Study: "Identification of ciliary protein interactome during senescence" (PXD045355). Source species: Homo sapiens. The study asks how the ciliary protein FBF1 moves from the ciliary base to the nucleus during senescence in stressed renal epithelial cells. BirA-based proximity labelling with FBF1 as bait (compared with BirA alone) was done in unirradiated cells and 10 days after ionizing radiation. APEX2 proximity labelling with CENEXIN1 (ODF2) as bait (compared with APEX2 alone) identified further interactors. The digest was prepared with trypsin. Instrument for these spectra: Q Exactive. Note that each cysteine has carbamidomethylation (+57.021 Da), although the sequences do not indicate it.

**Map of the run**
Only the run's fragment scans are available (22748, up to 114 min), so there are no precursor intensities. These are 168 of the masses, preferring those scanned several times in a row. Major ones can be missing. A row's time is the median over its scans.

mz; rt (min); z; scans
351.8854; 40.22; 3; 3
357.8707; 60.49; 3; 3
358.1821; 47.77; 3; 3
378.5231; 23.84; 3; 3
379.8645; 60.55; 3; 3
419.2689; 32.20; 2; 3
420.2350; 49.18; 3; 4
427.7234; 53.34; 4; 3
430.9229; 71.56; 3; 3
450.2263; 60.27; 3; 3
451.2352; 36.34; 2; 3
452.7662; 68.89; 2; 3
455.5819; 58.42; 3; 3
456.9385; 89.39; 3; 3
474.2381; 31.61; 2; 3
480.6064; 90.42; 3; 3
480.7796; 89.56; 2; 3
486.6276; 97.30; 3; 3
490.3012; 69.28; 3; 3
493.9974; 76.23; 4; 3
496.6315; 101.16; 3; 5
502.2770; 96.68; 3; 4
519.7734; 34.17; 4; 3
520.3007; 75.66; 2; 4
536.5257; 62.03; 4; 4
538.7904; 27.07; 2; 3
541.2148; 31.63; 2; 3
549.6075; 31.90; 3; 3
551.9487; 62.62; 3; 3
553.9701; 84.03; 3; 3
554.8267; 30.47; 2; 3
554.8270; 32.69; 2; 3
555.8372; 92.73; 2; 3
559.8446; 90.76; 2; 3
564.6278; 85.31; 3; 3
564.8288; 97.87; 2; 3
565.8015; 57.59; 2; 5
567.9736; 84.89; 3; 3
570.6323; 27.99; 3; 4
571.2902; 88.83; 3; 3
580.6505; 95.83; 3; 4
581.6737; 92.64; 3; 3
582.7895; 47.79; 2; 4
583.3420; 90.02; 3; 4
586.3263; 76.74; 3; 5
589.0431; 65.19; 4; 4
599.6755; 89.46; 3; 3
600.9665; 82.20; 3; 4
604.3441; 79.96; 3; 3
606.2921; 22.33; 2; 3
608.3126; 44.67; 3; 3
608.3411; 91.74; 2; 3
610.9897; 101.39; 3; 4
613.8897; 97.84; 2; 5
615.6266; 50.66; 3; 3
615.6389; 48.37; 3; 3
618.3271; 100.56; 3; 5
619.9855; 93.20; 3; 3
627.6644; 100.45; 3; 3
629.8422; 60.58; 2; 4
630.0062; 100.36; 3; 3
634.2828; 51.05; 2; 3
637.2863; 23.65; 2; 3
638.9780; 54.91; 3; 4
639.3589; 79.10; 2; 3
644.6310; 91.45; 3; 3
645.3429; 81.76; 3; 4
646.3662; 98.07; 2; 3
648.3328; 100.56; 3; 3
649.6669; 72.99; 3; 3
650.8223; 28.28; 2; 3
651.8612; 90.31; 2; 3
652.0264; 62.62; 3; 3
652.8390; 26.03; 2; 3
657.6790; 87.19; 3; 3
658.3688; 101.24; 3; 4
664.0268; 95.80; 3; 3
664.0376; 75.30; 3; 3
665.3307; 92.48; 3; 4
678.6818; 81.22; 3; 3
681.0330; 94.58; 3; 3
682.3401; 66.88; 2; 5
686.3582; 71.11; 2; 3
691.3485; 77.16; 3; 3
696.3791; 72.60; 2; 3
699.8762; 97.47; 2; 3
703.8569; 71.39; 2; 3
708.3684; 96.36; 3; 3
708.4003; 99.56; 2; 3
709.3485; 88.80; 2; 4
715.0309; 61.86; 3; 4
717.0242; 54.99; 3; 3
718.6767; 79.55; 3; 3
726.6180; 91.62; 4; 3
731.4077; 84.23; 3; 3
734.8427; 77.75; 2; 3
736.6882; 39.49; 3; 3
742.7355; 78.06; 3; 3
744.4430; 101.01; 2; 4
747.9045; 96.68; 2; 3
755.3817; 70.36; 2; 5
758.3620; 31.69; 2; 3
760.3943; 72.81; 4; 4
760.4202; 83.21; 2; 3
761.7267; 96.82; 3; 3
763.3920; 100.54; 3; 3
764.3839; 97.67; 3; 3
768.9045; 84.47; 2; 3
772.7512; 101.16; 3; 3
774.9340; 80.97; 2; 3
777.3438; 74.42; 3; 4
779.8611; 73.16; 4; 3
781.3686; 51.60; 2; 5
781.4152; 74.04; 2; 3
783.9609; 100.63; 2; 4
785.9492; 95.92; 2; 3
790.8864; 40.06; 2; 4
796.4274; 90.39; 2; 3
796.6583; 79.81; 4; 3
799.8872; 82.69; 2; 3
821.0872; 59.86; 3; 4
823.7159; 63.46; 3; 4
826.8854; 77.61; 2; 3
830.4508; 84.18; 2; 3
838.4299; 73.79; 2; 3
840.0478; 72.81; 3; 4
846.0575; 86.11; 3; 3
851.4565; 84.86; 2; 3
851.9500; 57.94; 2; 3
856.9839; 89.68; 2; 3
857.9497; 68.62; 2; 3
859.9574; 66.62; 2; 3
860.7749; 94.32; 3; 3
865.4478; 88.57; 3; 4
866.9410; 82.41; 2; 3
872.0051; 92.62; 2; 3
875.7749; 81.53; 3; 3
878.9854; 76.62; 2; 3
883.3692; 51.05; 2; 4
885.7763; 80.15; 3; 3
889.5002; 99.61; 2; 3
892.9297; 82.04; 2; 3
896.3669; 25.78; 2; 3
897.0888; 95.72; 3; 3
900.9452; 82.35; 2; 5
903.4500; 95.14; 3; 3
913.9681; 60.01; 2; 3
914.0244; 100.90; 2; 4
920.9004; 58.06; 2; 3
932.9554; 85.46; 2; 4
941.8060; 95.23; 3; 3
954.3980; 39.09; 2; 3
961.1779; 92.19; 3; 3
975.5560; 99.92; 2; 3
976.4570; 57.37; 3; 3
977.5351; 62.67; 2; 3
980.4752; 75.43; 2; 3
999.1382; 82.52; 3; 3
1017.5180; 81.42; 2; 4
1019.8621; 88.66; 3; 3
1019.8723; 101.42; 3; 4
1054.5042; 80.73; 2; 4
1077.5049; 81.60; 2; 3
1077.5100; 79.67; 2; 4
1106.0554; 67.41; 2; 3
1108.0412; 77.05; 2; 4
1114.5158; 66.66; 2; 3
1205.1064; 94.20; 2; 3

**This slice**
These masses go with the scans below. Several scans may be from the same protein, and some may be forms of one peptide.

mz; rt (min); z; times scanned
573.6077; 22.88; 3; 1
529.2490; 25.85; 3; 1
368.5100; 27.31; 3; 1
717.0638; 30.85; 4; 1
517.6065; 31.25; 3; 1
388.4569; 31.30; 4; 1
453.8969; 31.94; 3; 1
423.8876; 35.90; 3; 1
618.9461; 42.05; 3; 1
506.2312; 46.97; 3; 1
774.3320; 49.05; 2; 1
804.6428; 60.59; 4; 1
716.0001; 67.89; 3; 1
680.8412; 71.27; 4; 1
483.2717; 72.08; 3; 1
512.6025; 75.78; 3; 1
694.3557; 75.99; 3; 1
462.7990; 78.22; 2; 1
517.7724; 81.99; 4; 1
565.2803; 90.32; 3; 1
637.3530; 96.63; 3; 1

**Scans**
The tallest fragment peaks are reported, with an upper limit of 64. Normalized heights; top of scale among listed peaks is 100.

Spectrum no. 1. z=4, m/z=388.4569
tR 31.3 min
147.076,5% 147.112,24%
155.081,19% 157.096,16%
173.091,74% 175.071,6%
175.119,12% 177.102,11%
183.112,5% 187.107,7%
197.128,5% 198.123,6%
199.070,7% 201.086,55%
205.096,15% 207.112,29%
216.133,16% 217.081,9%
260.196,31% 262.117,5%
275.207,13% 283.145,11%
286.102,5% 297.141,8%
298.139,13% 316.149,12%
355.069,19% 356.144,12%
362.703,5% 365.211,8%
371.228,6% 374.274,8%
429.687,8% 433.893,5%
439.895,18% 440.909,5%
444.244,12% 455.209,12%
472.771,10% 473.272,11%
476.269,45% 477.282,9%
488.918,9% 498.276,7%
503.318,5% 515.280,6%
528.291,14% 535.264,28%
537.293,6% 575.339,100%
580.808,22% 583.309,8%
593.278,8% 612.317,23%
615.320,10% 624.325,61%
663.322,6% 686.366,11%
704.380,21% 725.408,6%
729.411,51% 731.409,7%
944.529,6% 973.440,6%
Proposed peptide: FGVSSESKPEEVKK
Chance of being right: 99%
Fragment annotation:
- y1, 147.112
- a2, 177.102
- b2, 205.096
- y2, 275.207
- internal PEE, 356.144
- y6++, 365.211
- y3, 374.274
- internal PEEV, 455.209
- y8++, 472.771
- y8++ isotope, 473.272
- y4, 503.318
- y9-H2O++, 528.291
- y9++, 537.293
- y10++, 580.808
- internal PEEVK, 583.309
- y11-H2O++, 615.320
- y11++, 624.325
- y6, 729.411
- y8, 944.529

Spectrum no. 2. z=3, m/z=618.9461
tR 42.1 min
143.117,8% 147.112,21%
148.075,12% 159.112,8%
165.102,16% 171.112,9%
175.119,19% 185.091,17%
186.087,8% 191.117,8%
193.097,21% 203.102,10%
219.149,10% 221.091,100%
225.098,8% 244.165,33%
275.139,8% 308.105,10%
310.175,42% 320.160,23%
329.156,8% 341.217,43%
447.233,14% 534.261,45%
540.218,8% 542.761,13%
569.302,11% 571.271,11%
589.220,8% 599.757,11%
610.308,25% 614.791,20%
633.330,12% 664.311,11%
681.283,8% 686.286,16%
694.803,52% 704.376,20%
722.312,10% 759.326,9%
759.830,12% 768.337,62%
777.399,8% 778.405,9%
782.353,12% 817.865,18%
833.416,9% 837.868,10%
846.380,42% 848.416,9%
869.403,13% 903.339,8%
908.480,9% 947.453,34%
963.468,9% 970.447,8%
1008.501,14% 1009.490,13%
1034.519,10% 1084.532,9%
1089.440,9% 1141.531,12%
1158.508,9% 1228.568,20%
Proposed peptide: YGVFCSGHNEAVSHYK
Chance of being right: 99%
Fragment annotation:
- internal AV-CO, 143.117
- y1, 147.112
- internal AV, 171.112
- a2, 193.097
- b2, 221.091
- internal SH, 225.098
- internal FC, 308.105
- y2, 310.175
- b3, 320.160
- y3, 447.233
- y4, 534.261
- y9++, 542.761
- y10++, 571.271
- y11++, 614.791
- y5, 633.330
- y12-NH3++, 686.286
- y12++, 694.803
- y6, 704.376
- y13-H2O++, 759.326
- y13-NH3++, 759.830
- y13++, 768.337
- y14++, 817.865
- y7, 833.416
- y15-NH3++, 837.868
- y15++, 846.380
- y8, 947.453
- y10, 1141.531
- y11, 1228.568

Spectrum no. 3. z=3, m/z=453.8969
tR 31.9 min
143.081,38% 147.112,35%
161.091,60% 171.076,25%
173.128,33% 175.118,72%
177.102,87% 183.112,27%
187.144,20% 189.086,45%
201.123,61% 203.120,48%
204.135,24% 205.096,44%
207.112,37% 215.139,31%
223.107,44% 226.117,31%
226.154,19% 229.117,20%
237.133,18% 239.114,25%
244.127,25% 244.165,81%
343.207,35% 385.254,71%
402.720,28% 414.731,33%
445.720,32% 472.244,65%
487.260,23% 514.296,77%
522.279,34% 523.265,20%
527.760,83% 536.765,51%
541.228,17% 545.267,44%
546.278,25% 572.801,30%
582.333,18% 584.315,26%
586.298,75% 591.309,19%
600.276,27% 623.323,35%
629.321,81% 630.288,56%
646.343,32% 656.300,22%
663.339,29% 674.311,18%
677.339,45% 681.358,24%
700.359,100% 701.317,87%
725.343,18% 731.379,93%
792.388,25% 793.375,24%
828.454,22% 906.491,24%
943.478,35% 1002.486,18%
Proposed peptide: STVEDKADEPIR
Chance of being right: 99%
Fragment annotation:
- a2, 161.091
- b2-H2O, 171.076
- y1, 175.118
- b2, 189.086
- y3, 385.254
- y7++, 414.731
- y8++, 472.244
- y4, 514.296
- y9-H2O++, 527.760
- y9++, 536.765
- y10++, 586.298
- y5, 629.321
- y6, 700.359
- y7, 828.454
- y8, 943.478

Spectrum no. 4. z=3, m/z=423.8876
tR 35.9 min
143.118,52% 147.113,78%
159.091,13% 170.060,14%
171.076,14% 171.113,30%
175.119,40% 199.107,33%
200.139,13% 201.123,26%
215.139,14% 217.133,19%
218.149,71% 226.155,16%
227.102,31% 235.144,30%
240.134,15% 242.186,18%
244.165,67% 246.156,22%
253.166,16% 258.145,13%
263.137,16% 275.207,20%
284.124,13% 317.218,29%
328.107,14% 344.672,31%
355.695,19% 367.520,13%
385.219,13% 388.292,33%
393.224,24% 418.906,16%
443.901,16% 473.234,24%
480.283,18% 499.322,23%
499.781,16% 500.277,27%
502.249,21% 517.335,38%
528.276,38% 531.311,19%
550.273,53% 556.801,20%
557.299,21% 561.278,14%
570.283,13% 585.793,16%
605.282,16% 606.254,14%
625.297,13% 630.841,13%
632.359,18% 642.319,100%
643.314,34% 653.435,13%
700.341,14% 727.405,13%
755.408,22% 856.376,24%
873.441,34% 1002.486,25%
Proposed peptide: VAPEGWKEEPK
Chance of being right: 99%
Fragment annotation:
- a2, 143.118
- y1, 147.113
- W immonium, 159.091
- b2, 171.113
- y2-H2O, 226.155
- y2, 244.165
- internal PEG, 284.124
- y4, 502.249
- y9++, 550.273
- y10++, 585.793
- y7, 873.441
- y8, 1002.486

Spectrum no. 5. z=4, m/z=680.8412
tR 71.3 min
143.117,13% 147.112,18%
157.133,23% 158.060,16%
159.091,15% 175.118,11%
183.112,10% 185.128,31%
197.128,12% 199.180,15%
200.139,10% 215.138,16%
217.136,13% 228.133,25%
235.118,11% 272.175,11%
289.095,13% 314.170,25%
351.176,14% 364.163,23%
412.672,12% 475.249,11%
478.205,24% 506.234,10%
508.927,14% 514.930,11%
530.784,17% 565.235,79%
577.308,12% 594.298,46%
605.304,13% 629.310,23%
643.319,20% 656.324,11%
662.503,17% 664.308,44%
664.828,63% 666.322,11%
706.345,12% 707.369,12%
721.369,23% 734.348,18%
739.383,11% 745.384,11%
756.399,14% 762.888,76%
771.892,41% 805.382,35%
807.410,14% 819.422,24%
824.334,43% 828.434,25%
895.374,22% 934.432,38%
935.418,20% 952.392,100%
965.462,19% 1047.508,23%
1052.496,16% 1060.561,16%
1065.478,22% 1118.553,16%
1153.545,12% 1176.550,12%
Proposed peptide: VNHKDPHVAMQALTLLGACVSNCGK
Chance of being right: 99%
Fragment annotation:
- y1, 147.112
- internal AL-CO, 157.133
- internal AL, 185.128
- internal LT-H2O, 197.128
- internal LT, 215.138
- internal PH, 235.118
- internal GAC, 289.095
- b3, 351.176
- y3, 364.163
- y7++, 412.672
- y4, 478.205
- b14+++, 514.930
- y5, 565.235
- b5, 594.298
- b11++, 629.310
- y6, 664.308
- b12++, 664.828
- b13++, 721.369
- b14-H2O++, 762.888
- b14++, 771.892
- b15-H2O++, 819.422
- y7, 824.334
- b15++, 828.434
- y8, 895.374
- y9, 952.392
- y10, 1065.478

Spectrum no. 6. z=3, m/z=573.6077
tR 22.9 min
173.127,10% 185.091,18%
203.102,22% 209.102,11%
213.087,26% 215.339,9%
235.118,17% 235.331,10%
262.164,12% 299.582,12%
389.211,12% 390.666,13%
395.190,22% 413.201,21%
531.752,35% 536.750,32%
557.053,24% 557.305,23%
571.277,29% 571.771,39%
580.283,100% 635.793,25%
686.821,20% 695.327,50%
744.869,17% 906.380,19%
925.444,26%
Proposed peptide: ETVTEPHGEVNHNQK
Chance of being right: 90%
Fragment annotation:
- a2, 203.102
- b2-H2O, 213.087
- internal PH, 235.118
- y3, 389.211
- b4-H2O, 413.201
- y9++, 531.752
- y10-H2O++, 571.277
- y10-NH3++, 571.771
- y10++, 580.283
- y11-H2O++, 635.793
- y12-NH3++, 686.821
- y12++, 695.327
- y13++, 744.869
- y8, 925.444

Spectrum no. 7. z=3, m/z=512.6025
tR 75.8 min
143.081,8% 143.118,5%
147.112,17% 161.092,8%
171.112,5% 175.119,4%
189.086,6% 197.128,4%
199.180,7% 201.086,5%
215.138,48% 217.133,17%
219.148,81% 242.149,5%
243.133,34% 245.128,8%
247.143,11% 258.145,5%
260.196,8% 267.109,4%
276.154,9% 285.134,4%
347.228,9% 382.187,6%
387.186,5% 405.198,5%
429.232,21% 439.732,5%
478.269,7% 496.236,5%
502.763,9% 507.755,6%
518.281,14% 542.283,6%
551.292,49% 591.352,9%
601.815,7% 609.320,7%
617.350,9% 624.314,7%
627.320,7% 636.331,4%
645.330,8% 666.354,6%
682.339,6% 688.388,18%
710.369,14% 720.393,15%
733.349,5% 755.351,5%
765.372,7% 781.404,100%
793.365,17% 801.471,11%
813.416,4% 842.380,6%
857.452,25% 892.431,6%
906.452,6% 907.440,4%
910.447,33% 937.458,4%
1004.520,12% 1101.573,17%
Proposed peptide: FVSTPFHEIMSLK
Chance of being right: 99%
Fragment annotation:
- y1, 147.112
- a2, 219.148
- b2, 247.143
- y2, 260.196
- y3, 347.228
- internal PFH, 382.187
- y7++, 429.232
- y4, 478.269
- y8++, 502.763
- y9-H2O++, 542.283
- y9++, 551.292
- y5, 591.352
- y10++, 601.815
- internal PFHEI, 624.314
- y11-H2O++, 636.331
- y11++, 645.330
- y6, 720.393
- internal PFHEIM, 755.351
- y7, 857.452
- y8, 1004.520
- y9, 1101.573

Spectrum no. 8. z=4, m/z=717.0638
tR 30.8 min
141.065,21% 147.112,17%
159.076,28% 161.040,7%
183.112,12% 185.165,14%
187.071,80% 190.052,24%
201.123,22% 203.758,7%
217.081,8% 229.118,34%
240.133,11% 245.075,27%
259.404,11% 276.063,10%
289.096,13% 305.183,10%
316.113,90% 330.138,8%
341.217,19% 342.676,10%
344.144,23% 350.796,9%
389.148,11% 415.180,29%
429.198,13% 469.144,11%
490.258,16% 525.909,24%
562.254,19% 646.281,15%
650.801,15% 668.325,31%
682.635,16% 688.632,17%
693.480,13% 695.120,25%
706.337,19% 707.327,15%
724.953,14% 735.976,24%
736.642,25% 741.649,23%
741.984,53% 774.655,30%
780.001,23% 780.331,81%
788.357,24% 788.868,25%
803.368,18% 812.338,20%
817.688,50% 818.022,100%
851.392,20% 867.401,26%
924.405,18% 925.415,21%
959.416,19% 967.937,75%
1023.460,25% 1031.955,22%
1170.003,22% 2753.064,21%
Proposed peptide: ADEVLDCQSNQNRPDECKSEGQSAK
Chance of being right: 99%
Fragment annotation:
- y1, 147.112
- a2, 159.076
- b2, 187.071
- y2-NH3, 201.123
- y3, 305.183
- b3, 316.113
- internal QSN, 330.138
- internal DEV, 344.144
- internal LDC, 389.148
- b4, 415.180
- y5, 490.258
- y10++, 562.254
- y7, 706.337
- y19+++, 741.649
- y19+++ isotope, 741.984
- y20+++, 780.001
- y14++, 803.368
- y21+++, 817.688
- y21+++ isotope, 818.022
- y15++, 867.401
- y16++, 924.405
- y17-NH3++, 959.416
- y17++, 967.937
- y18-NH3++, 1023.460
- y18++, 1031.955

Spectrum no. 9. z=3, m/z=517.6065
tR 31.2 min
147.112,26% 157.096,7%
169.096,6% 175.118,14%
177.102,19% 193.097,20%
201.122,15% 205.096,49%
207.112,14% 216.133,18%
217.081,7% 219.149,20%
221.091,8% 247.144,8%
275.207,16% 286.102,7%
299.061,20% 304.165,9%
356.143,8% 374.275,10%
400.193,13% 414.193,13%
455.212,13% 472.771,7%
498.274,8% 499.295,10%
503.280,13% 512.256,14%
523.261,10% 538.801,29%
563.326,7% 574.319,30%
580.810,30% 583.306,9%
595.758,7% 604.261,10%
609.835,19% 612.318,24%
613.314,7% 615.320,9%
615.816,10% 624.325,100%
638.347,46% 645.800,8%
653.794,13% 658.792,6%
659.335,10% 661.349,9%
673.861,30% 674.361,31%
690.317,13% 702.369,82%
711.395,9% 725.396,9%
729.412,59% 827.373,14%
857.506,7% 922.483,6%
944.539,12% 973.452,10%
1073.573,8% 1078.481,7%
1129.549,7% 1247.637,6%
Same neutral mass as scan 1, at another charge and at about the same time. The peaks in common include that scan's y1, y2, y3, y6, y8, y8++, y10++ and y11++.
Proposed peptide: FGVSSESKPEEVKK
Chance of being right: 99%
Fragment annotation:
- y1, 147.112
- internal GV, 157.096
- a2, 177.102
- b2, 205.096
- internal SK, 216.133
- internal SE, 217.081
- y2, 275.207
- b3, 304.165
- internal PEE, 356.143
- y3, 374.275
- internal PEEV, 455.212
- y8++, 472.771
- y10++, 580.810
- internal PEEVK, 583.306
- y11-H2O++, 615.320
- y11-NH3++, 615.816
- y11++, 624.325
- y12++, 673.861
- y12++ isotope, 674.361
- y13++, 702.369
- y6-H2O, 711.395
- y6, 729.412
- y7, 857.506
- y8, 944.539
- y9, 1073.573
- y11, 1247.637

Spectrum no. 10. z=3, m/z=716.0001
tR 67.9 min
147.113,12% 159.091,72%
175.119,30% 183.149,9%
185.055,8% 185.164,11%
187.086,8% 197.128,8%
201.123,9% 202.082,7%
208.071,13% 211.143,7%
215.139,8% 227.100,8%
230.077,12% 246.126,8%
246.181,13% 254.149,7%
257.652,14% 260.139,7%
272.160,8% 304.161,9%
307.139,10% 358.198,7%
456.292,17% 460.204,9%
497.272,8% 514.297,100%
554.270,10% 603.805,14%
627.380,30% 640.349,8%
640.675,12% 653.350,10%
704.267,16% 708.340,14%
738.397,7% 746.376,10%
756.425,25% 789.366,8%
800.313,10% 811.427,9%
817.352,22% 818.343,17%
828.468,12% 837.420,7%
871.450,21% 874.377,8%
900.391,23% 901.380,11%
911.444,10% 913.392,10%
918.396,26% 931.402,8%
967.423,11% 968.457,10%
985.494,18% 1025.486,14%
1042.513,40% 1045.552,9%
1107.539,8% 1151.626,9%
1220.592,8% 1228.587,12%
Proposed peptide: KTDDDEITWGNDELPIER
Chance of being right: 99%
Fragment annotation:
- W immonium, 159.091
- y1, 175.119
- internal LP-CO, 183.149
- internal IT-H2O, 197.128
- internal ND-CO, 202.082
- internal LP, 211.143
- internal IT, 215.139
- internal ND, 230.077
- y4++, 257.652
- y2, 304.161
- b4, 460.204
- y4-NH3, 497.272
- y4, 514.297
- y5, 627.380
- b6, 704.267
- y6, 756.425
- b7, 817.352
- y7, 871.450
- b8-H2O, 900.391
- b8-NH3, 901.380
- b8, 918.396
- y8-NH3, 968.457
- y8, 985.494
- y9-NH3, 1025.486
- y9, 1042.513
- y10, 1228.587

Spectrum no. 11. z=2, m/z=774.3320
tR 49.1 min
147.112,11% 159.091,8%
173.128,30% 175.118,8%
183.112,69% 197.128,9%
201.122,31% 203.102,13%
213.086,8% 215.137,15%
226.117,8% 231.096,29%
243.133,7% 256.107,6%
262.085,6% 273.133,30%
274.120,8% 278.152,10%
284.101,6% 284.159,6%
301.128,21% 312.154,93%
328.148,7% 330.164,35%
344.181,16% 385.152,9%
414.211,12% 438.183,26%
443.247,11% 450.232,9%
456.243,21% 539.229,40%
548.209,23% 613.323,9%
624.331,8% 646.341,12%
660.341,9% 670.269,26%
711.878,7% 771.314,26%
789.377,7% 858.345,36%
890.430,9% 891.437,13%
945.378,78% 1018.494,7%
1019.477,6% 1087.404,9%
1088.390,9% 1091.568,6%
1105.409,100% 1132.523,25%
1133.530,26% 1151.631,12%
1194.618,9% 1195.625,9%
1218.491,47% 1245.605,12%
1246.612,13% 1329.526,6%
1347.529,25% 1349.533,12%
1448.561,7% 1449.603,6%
Proposed peptide: VTELCSSTMTCMK
Chance of being right: 99%
Fragment annotation:
- y1, 147.112
- a2, 173.128
- b2-H2O, 183.112
- b2, 201.122
- internal TE-CO, 203.102
- internal TE-H2O, 213.086
- internal EL-CO, 215.137
- internal TE, 231.096
- internal EL, 243.133
- internal TC, 262.085
- internal LC, 274.120
- y2, 278.152
- b3-H2O, 312.154
- b3, 330.164
- internal TEL, 344.181
- y3, 438.183
- b4, 443.247
- y4, 539.229
- y5, 670.269
- y6, 771.314
- y7, 858.345
- y8, 945.378
- y9-H2O, 1087.404
- y9-NH3, 1088.390
- y9, 1105.409
- y10, 1218.491
- y11-H2O, 1329.526
- y11, 1347.529
Probably co-isolated: NWINQTEAQTGQR, charge 2, m/z 773.37; its peaks: y1 175.118, b2 301.128, b3 414.211, y6 660.341, y7 789.377, y8 890.430, y10 1132.523, y11 1245.605

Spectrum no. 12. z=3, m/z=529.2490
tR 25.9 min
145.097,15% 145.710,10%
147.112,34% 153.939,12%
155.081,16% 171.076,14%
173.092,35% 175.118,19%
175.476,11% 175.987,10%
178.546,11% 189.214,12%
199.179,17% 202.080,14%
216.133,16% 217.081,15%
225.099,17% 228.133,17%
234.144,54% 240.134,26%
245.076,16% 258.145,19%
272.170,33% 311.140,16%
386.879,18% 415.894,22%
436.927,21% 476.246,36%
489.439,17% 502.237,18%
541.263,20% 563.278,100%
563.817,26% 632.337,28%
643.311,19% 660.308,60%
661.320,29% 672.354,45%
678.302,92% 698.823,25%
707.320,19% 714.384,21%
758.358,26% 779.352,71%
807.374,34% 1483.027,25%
Proposed peptide: ATEKETFTDSNQSK
Chance of being right: 99%
Fragment annotation:
- a2, 145.097
- y1, 147.112
- b2-H2O, 155.081
- b2, 173.092
- internal SN, 202.080
- y2-H2O, 216.133
- internal TD, 217.081
- y2, 234.144
- internal EK-H2O, 240.134
- internal EK, 258.145
- y4, 476.246
- b5-H2O, 541.263
- y5, 563.278
- b6, 660.308
- y6, 678.302
- y12-NH3++, 698.823
- y12++, 707.320
- y7, 779.352
- b7, 807.374

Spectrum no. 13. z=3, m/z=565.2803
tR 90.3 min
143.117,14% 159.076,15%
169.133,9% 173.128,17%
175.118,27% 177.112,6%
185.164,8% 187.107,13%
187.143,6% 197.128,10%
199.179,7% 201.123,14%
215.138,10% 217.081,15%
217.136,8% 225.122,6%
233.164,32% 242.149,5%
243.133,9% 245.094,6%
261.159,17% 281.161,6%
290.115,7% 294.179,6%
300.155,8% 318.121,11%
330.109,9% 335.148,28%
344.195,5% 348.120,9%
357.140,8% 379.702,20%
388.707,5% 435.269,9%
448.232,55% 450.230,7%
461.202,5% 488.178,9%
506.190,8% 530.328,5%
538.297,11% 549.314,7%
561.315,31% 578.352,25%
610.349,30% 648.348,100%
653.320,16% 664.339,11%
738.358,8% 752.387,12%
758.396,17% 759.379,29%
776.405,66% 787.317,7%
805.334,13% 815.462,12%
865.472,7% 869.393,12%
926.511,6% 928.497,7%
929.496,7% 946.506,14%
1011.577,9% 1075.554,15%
Proposed peptide: SAMSEIEGIQSLICR
Chance of being right: 99%
Fragment annotation:
- b2, 159.076
- internal SL-CO, 173.128
- y1, 175.118
- internal SL, 201.123
- internal EI-CO, 215.138
- internal SE, 217.081
- internal EI-H2O, 225.122
- internal IQ, 242.149
- internal EI, 243.133
- y4++, 281.161
- b3, 290.115
- internal IEG, 300.155
- y2-NH3, 318.121
- internal MSE-H2O, 330.109
- y2, 335.148
- internal MSE, 348.120
- y6-H2O++, 379.702
- y6++, 388.707
- y3, 448.232
- internal MSEI, 461.202
- b5-H2O, 488.178
- b5, 506.190
- y4, 561.315
- y5, 648.348
- y6-H2O, 758.396
- y6-NH3, 759.379
- y6, 776.405
- b8, 805.334
- y8-H2O, 928.497
- y8-H2O isotope, 929.496
- y8, 946.506
- y9, 1075.554

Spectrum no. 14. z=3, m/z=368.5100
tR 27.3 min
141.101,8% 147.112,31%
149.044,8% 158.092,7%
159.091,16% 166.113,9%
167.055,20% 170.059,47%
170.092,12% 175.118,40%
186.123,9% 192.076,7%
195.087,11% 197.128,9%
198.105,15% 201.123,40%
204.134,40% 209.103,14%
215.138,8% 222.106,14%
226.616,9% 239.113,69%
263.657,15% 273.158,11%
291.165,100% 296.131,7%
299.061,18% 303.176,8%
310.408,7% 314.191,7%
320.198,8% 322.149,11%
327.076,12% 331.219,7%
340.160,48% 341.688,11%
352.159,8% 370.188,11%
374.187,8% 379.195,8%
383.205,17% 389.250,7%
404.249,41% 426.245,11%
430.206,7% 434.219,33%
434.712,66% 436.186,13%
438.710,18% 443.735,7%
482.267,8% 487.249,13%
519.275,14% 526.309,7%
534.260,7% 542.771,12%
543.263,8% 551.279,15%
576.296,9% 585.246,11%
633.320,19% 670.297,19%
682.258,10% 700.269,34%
Proposed peptide: THTMGGDLSGK
Chance of being right: 99%
Fragment annotation:
- y1, 147.112
- y2-H2O, 186.123
- y2, 204.134
- b2, 239.113
- y3-H2O, 273.158
- y3, 291.165
- b3-H2O, 322.149
- b3, 340.160
- y4, 404.249
- y5, 519.275
- y6, 576.296
- b6, 585.246
- y7, 633.320
- b7-H2O, 682.258
- b7, 700.269

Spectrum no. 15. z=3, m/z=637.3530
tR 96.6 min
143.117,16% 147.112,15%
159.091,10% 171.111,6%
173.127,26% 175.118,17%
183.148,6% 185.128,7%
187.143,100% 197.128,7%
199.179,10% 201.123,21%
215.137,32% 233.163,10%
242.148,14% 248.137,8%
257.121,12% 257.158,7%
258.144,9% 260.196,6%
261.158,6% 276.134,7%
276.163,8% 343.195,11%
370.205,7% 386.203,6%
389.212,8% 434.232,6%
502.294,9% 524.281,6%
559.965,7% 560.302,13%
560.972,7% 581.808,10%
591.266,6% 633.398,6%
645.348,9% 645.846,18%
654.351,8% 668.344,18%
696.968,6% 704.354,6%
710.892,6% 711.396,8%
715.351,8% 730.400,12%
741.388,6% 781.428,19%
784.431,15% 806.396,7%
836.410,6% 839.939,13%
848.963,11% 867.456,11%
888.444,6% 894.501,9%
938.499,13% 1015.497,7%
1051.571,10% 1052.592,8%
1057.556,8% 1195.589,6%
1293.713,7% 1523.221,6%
Proposed peptide: TLQFIQQLAHDLVQQK
Chance of being right: 99%
Fragment annotation:
- y1, 147.112
- internal LA, 185.128
- a2, 187.143
- b2-H2O, 197.128
- b2, 215.137
- internal FI-CO, 233.163
- internal LQ, 242.148
- internal QF-CO, 248.137
- internal QQ, 257.121
- y2-H2O, 257.158
- y2-NH3, 258.144
- internal FI, 261.158
- internal QF, 276.134
- b3, 343.195
- internal IQQ, 370.205
- y3-NH3, 386.203
- internal LQF, 389.212
- y7++, 434.232
- y4, 502.294
- y10-NH3++, 581.808
- y11-H2O++, 645.348
- y11-NH3++, 645.846
- y11++, 654.351
- y12++, 710.892
- y12++ isotope, 711.396
- y6, 730.400
- y13++, 784.431
- y14-NH3++, 839.939
- y7, 867.456
- y8, 938.499
- y9, 1051.571

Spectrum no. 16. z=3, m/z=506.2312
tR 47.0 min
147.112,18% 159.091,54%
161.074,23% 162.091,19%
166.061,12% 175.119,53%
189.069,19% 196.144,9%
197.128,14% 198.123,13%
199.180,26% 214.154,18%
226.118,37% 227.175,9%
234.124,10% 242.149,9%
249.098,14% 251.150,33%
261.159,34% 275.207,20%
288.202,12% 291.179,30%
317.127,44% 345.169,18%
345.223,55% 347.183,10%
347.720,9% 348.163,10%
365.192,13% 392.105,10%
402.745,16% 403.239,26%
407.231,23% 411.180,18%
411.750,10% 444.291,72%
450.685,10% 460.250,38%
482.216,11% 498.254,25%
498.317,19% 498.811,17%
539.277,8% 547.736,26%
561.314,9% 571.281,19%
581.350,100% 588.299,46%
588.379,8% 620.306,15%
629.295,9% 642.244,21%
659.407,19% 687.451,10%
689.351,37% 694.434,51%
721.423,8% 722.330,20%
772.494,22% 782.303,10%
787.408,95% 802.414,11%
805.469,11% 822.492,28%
Proposed peptide: IHCACWTQDGLR
Chance of being right: 99%
Fragment annotation:
- W immonium, 159.091
- y1, 175.119
- b2, 251.150
- y2, 288.202
- y3, 345.223
- internal CAC, 392.105
- b3, 411.180
- y4, 460.250
- b4, 482.216
- y5-NH3, 571.281
- b5, 642.244
- y6, 689.351

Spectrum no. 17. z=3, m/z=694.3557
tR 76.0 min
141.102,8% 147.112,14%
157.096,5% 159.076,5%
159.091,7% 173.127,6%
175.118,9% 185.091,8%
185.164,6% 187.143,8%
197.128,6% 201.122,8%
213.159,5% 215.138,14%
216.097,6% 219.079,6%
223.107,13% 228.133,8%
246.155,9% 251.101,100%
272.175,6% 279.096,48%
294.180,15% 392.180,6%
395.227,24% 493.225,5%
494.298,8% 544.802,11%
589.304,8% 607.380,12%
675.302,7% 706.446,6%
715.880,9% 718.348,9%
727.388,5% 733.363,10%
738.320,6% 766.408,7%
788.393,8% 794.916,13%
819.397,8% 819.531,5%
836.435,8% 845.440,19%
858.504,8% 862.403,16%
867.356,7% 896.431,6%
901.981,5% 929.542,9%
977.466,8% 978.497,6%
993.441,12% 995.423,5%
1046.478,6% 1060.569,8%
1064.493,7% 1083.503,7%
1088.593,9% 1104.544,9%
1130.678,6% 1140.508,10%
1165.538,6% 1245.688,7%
Proposed peptide: DYLTGTGQDSSHLVLVTFK
Chance of being right: 99%
Fragment annotation:
- y1, 147.112
- internal TG, 159.076
- internal VT-CO, 173.127
- internal LV-CO, 185.164
- internal LT-CO, 187.143
- internal LT-H2O, 197.128
- internal VT, 201.122
- internal LV, 213.159
- internal LT, 215.138
- internal GTG, 216.097
- a2, 251.101
- b2, 279.096
- y2, 294.180
- b3, 392.180
- y3, 395.227
- b4, 493.225
- y4, 494.298
- y5, 607.380
- y6, 706.446
- y13++, 715.880
- y14++, 766.408
- y15++, 794.916
- y7, 819.531
- y16-H2O++, 836.435
- y16++, 845.440
- y17++, 901.981
- y11, 1245.688

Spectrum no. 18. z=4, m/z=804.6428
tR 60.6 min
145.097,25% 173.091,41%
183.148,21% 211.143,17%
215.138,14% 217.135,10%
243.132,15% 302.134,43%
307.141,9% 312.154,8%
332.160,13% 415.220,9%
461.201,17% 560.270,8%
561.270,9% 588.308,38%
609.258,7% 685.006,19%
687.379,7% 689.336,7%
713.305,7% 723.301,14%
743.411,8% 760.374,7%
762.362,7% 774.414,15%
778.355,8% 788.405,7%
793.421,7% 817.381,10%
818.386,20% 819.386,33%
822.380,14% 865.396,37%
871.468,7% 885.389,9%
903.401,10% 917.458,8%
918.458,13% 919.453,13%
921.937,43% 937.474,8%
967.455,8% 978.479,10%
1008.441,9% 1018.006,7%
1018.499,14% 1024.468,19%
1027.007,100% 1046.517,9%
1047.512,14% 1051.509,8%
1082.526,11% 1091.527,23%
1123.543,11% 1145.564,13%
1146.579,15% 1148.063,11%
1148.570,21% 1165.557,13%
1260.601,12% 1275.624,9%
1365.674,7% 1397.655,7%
Proposed peptide: TAELSGSSSTLEPIISSSAHHVTTVNSTNCK
Chance of being right: 99%
Fragment annotation:
- a2, 145.097
- b2, 173.091
- internal PI-CO, 183.148
- internal PI, 211.143
- internal TL, 215.138
- internal EL, 243.132
- b3, 302.134
- y2, 307.141
- b4, 415.220
- y5, 609.258
- y19+++, 685.006
- y6, 723.301
- y7, 822.380
- y16++, 865.396
- b10-H2O, 903.401
- y17++, 921.937
- b20++, 978.479
- y19-H2O++, 1018.006
- y19-NH3++, 1018.499
- y9, 1024.468
- y19++, 1027.007
- y20-H2O++, 1082.526
- y20++, 1091.527
- y10, 1123.543
- y21++, 1148.063
- y21++ isotope, 1148.570
- b13, 1260.601
- y12, 1397.655

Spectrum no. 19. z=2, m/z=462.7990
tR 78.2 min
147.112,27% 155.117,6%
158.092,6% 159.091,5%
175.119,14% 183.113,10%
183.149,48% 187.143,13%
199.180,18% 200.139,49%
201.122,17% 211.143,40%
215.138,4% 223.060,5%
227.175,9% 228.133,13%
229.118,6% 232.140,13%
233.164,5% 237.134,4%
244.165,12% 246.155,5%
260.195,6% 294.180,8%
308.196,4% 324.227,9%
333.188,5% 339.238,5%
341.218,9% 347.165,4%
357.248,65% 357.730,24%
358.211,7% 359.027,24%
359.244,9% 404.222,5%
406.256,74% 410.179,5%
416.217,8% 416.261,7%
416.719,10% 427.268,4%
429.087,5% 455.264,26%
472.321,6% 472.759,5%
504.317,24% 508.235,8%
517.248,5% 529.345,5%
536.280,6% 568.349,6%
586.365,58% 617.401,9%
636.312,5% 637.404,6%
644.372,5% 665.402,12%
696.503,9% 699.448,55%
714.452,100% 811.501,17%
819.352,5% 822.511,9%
Proposed peptide: IPPLFPIK
Chance of being right: 99%
Fragment annotation:
- y1, 147.112
- a2, 183.149
- b2, 211.143
- y2, 260.195
- b3, 308.196
- y3-H2O, 339.238
- y3, 357.248
- y6++, 357.730
- internal PLF, 358.211
- y7++, 406.256
- internal PPLF, 455.264
- y4, 504.317
- b5, 568.349
- y5, 617.401
- a6, 637.404
- b6, 665.402
- y6, 714.452
- y7, 811.501

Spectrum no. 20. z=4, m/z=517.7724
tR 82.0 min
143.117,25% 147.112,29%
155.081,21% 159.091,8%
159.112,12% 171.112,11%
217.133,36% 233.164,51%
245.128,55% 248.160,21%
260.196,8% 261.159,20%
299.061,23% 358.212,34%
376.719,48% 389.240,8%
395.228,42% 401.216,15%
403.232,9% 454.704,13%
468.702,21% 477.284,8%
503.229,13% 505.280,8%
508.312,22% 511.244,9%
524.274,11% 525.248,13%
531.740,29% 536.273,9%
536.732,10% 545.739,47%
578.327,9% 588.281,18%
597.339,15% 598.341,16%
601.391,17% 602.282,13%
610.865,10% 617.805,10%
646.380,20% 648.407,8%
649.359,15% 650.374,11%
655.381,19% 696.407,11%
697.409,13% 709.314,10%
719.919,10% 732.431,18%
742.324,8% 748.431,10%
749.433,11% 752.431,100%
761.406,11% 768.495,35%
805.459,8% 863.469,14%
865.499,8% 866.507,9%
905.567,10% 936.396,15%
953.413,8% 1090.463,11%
Proposed peptide: GPSSEAMHVGHLIPFIFTK
Chance of being right: 99%
Fragment annotation:
- y1, 147.112
- b2, 155.081
- y2, 248.160
- internal IPF, 358.212
- y6++, 376.719
- y3, 395.228
- internal PFIF, 505.280
- y4, 508.312
- b11-H2O++, 536.732
- b11++, 545.739
- y10-NH3++, 578.327
- b12++, 602.282
- y5, 655.381
- y6, 752.431
- b10, 953.413
- b11, 1090.463
Probably co-isolated: GLMMLVLEK, charge 2, m/z 517.29; its peaks: b2 171.112, y3 389.240, y5 601.391, y6 732.431, y7 863.469

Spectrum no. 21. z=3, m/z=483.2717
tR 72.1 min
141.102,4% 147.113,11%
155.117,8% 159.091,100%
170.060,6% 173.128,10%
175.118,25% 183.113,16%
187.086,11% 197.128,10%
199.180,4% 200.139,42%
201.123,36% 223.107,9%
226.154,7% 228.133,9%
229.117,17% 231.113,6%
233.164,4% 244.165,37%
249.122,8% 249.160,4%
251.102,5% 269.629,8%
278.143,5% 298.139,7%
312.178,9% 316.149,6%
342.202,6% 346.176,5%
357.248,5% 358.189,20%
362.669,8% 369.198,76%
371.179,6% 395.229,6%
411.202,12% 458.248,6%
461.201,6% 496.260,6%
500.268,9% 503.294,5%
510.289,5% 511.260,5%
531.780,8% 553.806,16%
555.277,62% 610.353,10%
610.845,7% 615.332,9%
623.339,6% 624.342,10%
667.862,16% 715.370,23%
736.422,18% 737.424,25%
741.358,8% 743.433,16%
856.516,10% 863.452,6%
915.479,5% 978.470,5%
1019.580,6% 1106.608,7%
Proposed peptide: LDLSYIKEELPK
Chance of being right: 99%
Fragment annotation:
- y1, 147.113
- a2, 201.123
- y2-H2O, 226.154
- b2, 229.117
- y2, 244.165
- internal DLS-H2O, 298.139
- internal DLS, 316.149
- b3, 342.202
- y3, 357.248
- internal IKEE, 500.268
- y8++, 510.289
- y9++, 553.806
- y10++, 610.353
- y5, 615.332
- y11++, 667.862
- y6, 743.433
- y7, 856.516
- y8, 1019.580
- y9, 1106.608

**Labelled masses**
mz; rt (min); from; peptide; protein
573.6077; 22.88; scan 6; ETVTEPHGEVNHNQK; PRR14L
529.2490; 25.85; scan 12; ATEKETFTDSNQSK; PTPN13
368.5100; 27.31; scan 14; THTMGGDLSGK; KIF2C
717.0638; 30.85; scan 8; ADEVLDCQSNQNRPDECKSEGQSAK; PRR14L
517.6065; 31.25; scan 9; FGVSSESKPEEVKK; NUP153
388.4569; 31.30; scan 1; FGVSSESKPEEVKK; NUP153
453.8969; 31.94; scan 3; STVEDKADEPIR; CHML
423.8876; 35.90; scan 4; VAPEGWKEEPK; PTPN13
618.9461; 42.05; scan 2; YGVFCSGHNEAVSHYK; ARHGEF18
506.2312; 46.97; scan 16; IHCACWTQDGLR; WDCP
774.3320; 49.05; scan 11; VTELCSSTMTCMK; CHML
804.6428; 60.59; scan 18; TAELSGSSSTLEPIISSSAHHVTTVNSTNCK; NUP153
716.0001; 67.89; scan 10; KTDDDEITWGNDELPIER; PTPN13
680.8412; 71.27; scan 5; VNHKDPHVAMQALTLLGACVSNCGK; STAM
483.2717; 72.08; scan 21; LDLSYIKEELPK; PTPN13
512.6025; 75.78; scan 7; FVSTPFHEIMSLK; BUB1B
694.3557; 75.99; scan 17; DYLTGTGQDSSHLVLVTFK; WDCP
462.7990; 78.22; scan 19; IPPLFPIK; BRCA1
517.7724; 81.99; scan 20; GPSSEAMHVGHLIPFIFTK; WARS1
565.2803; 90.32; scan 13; SAMSEIEGIQSLICR; ARHGEF18
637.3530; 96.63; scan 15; TLQFIQQLAHDLVQQK; ZZEF1

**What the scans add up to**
- Scans 1, 9 and 18: 2 peptides of Nuclear pore complex protein Nup153 (NUP153, P49790). These scans cover residues 556-586 and 961-974 of its 1475 residues.
- Scans 2 and 13: 2 peptides of Rho guanine nucleotide exchange factor 18 (ARHGEF18, Q6ZSZ5). These scans cover residues 550-565 and 874-888 of its 1361 residues.
- Scans 3 and 11: 2 peptides of Rab proteins geranylgeranyltransferase component A 2 (CHML, P26374). These scans cover residues 203-214 and 491-503 of its 656 residues.
- Scans 4, 10, 12 and 21: 4 peptides of Tyrosine-protein phosphatase non-receptor type 13 (PTPN13, Q12923). These scans cover residues 635-645, 738-749, 1290-1303 and 2143-2160 of its 2485 residues.
- Scans 6 and 8: 2 peptides of Protein PRR14L (PRR14L, Q5THK1). These scans cover residues 966-990 and 999-1013 of its 2151 residues.
- Scans 16 and 17: 2 peptides of WD repeat and coiled-coil-containing protein (WDCP, Q9H6R7). These scans cover residues 159-170 and 307-325 of its 721 residues.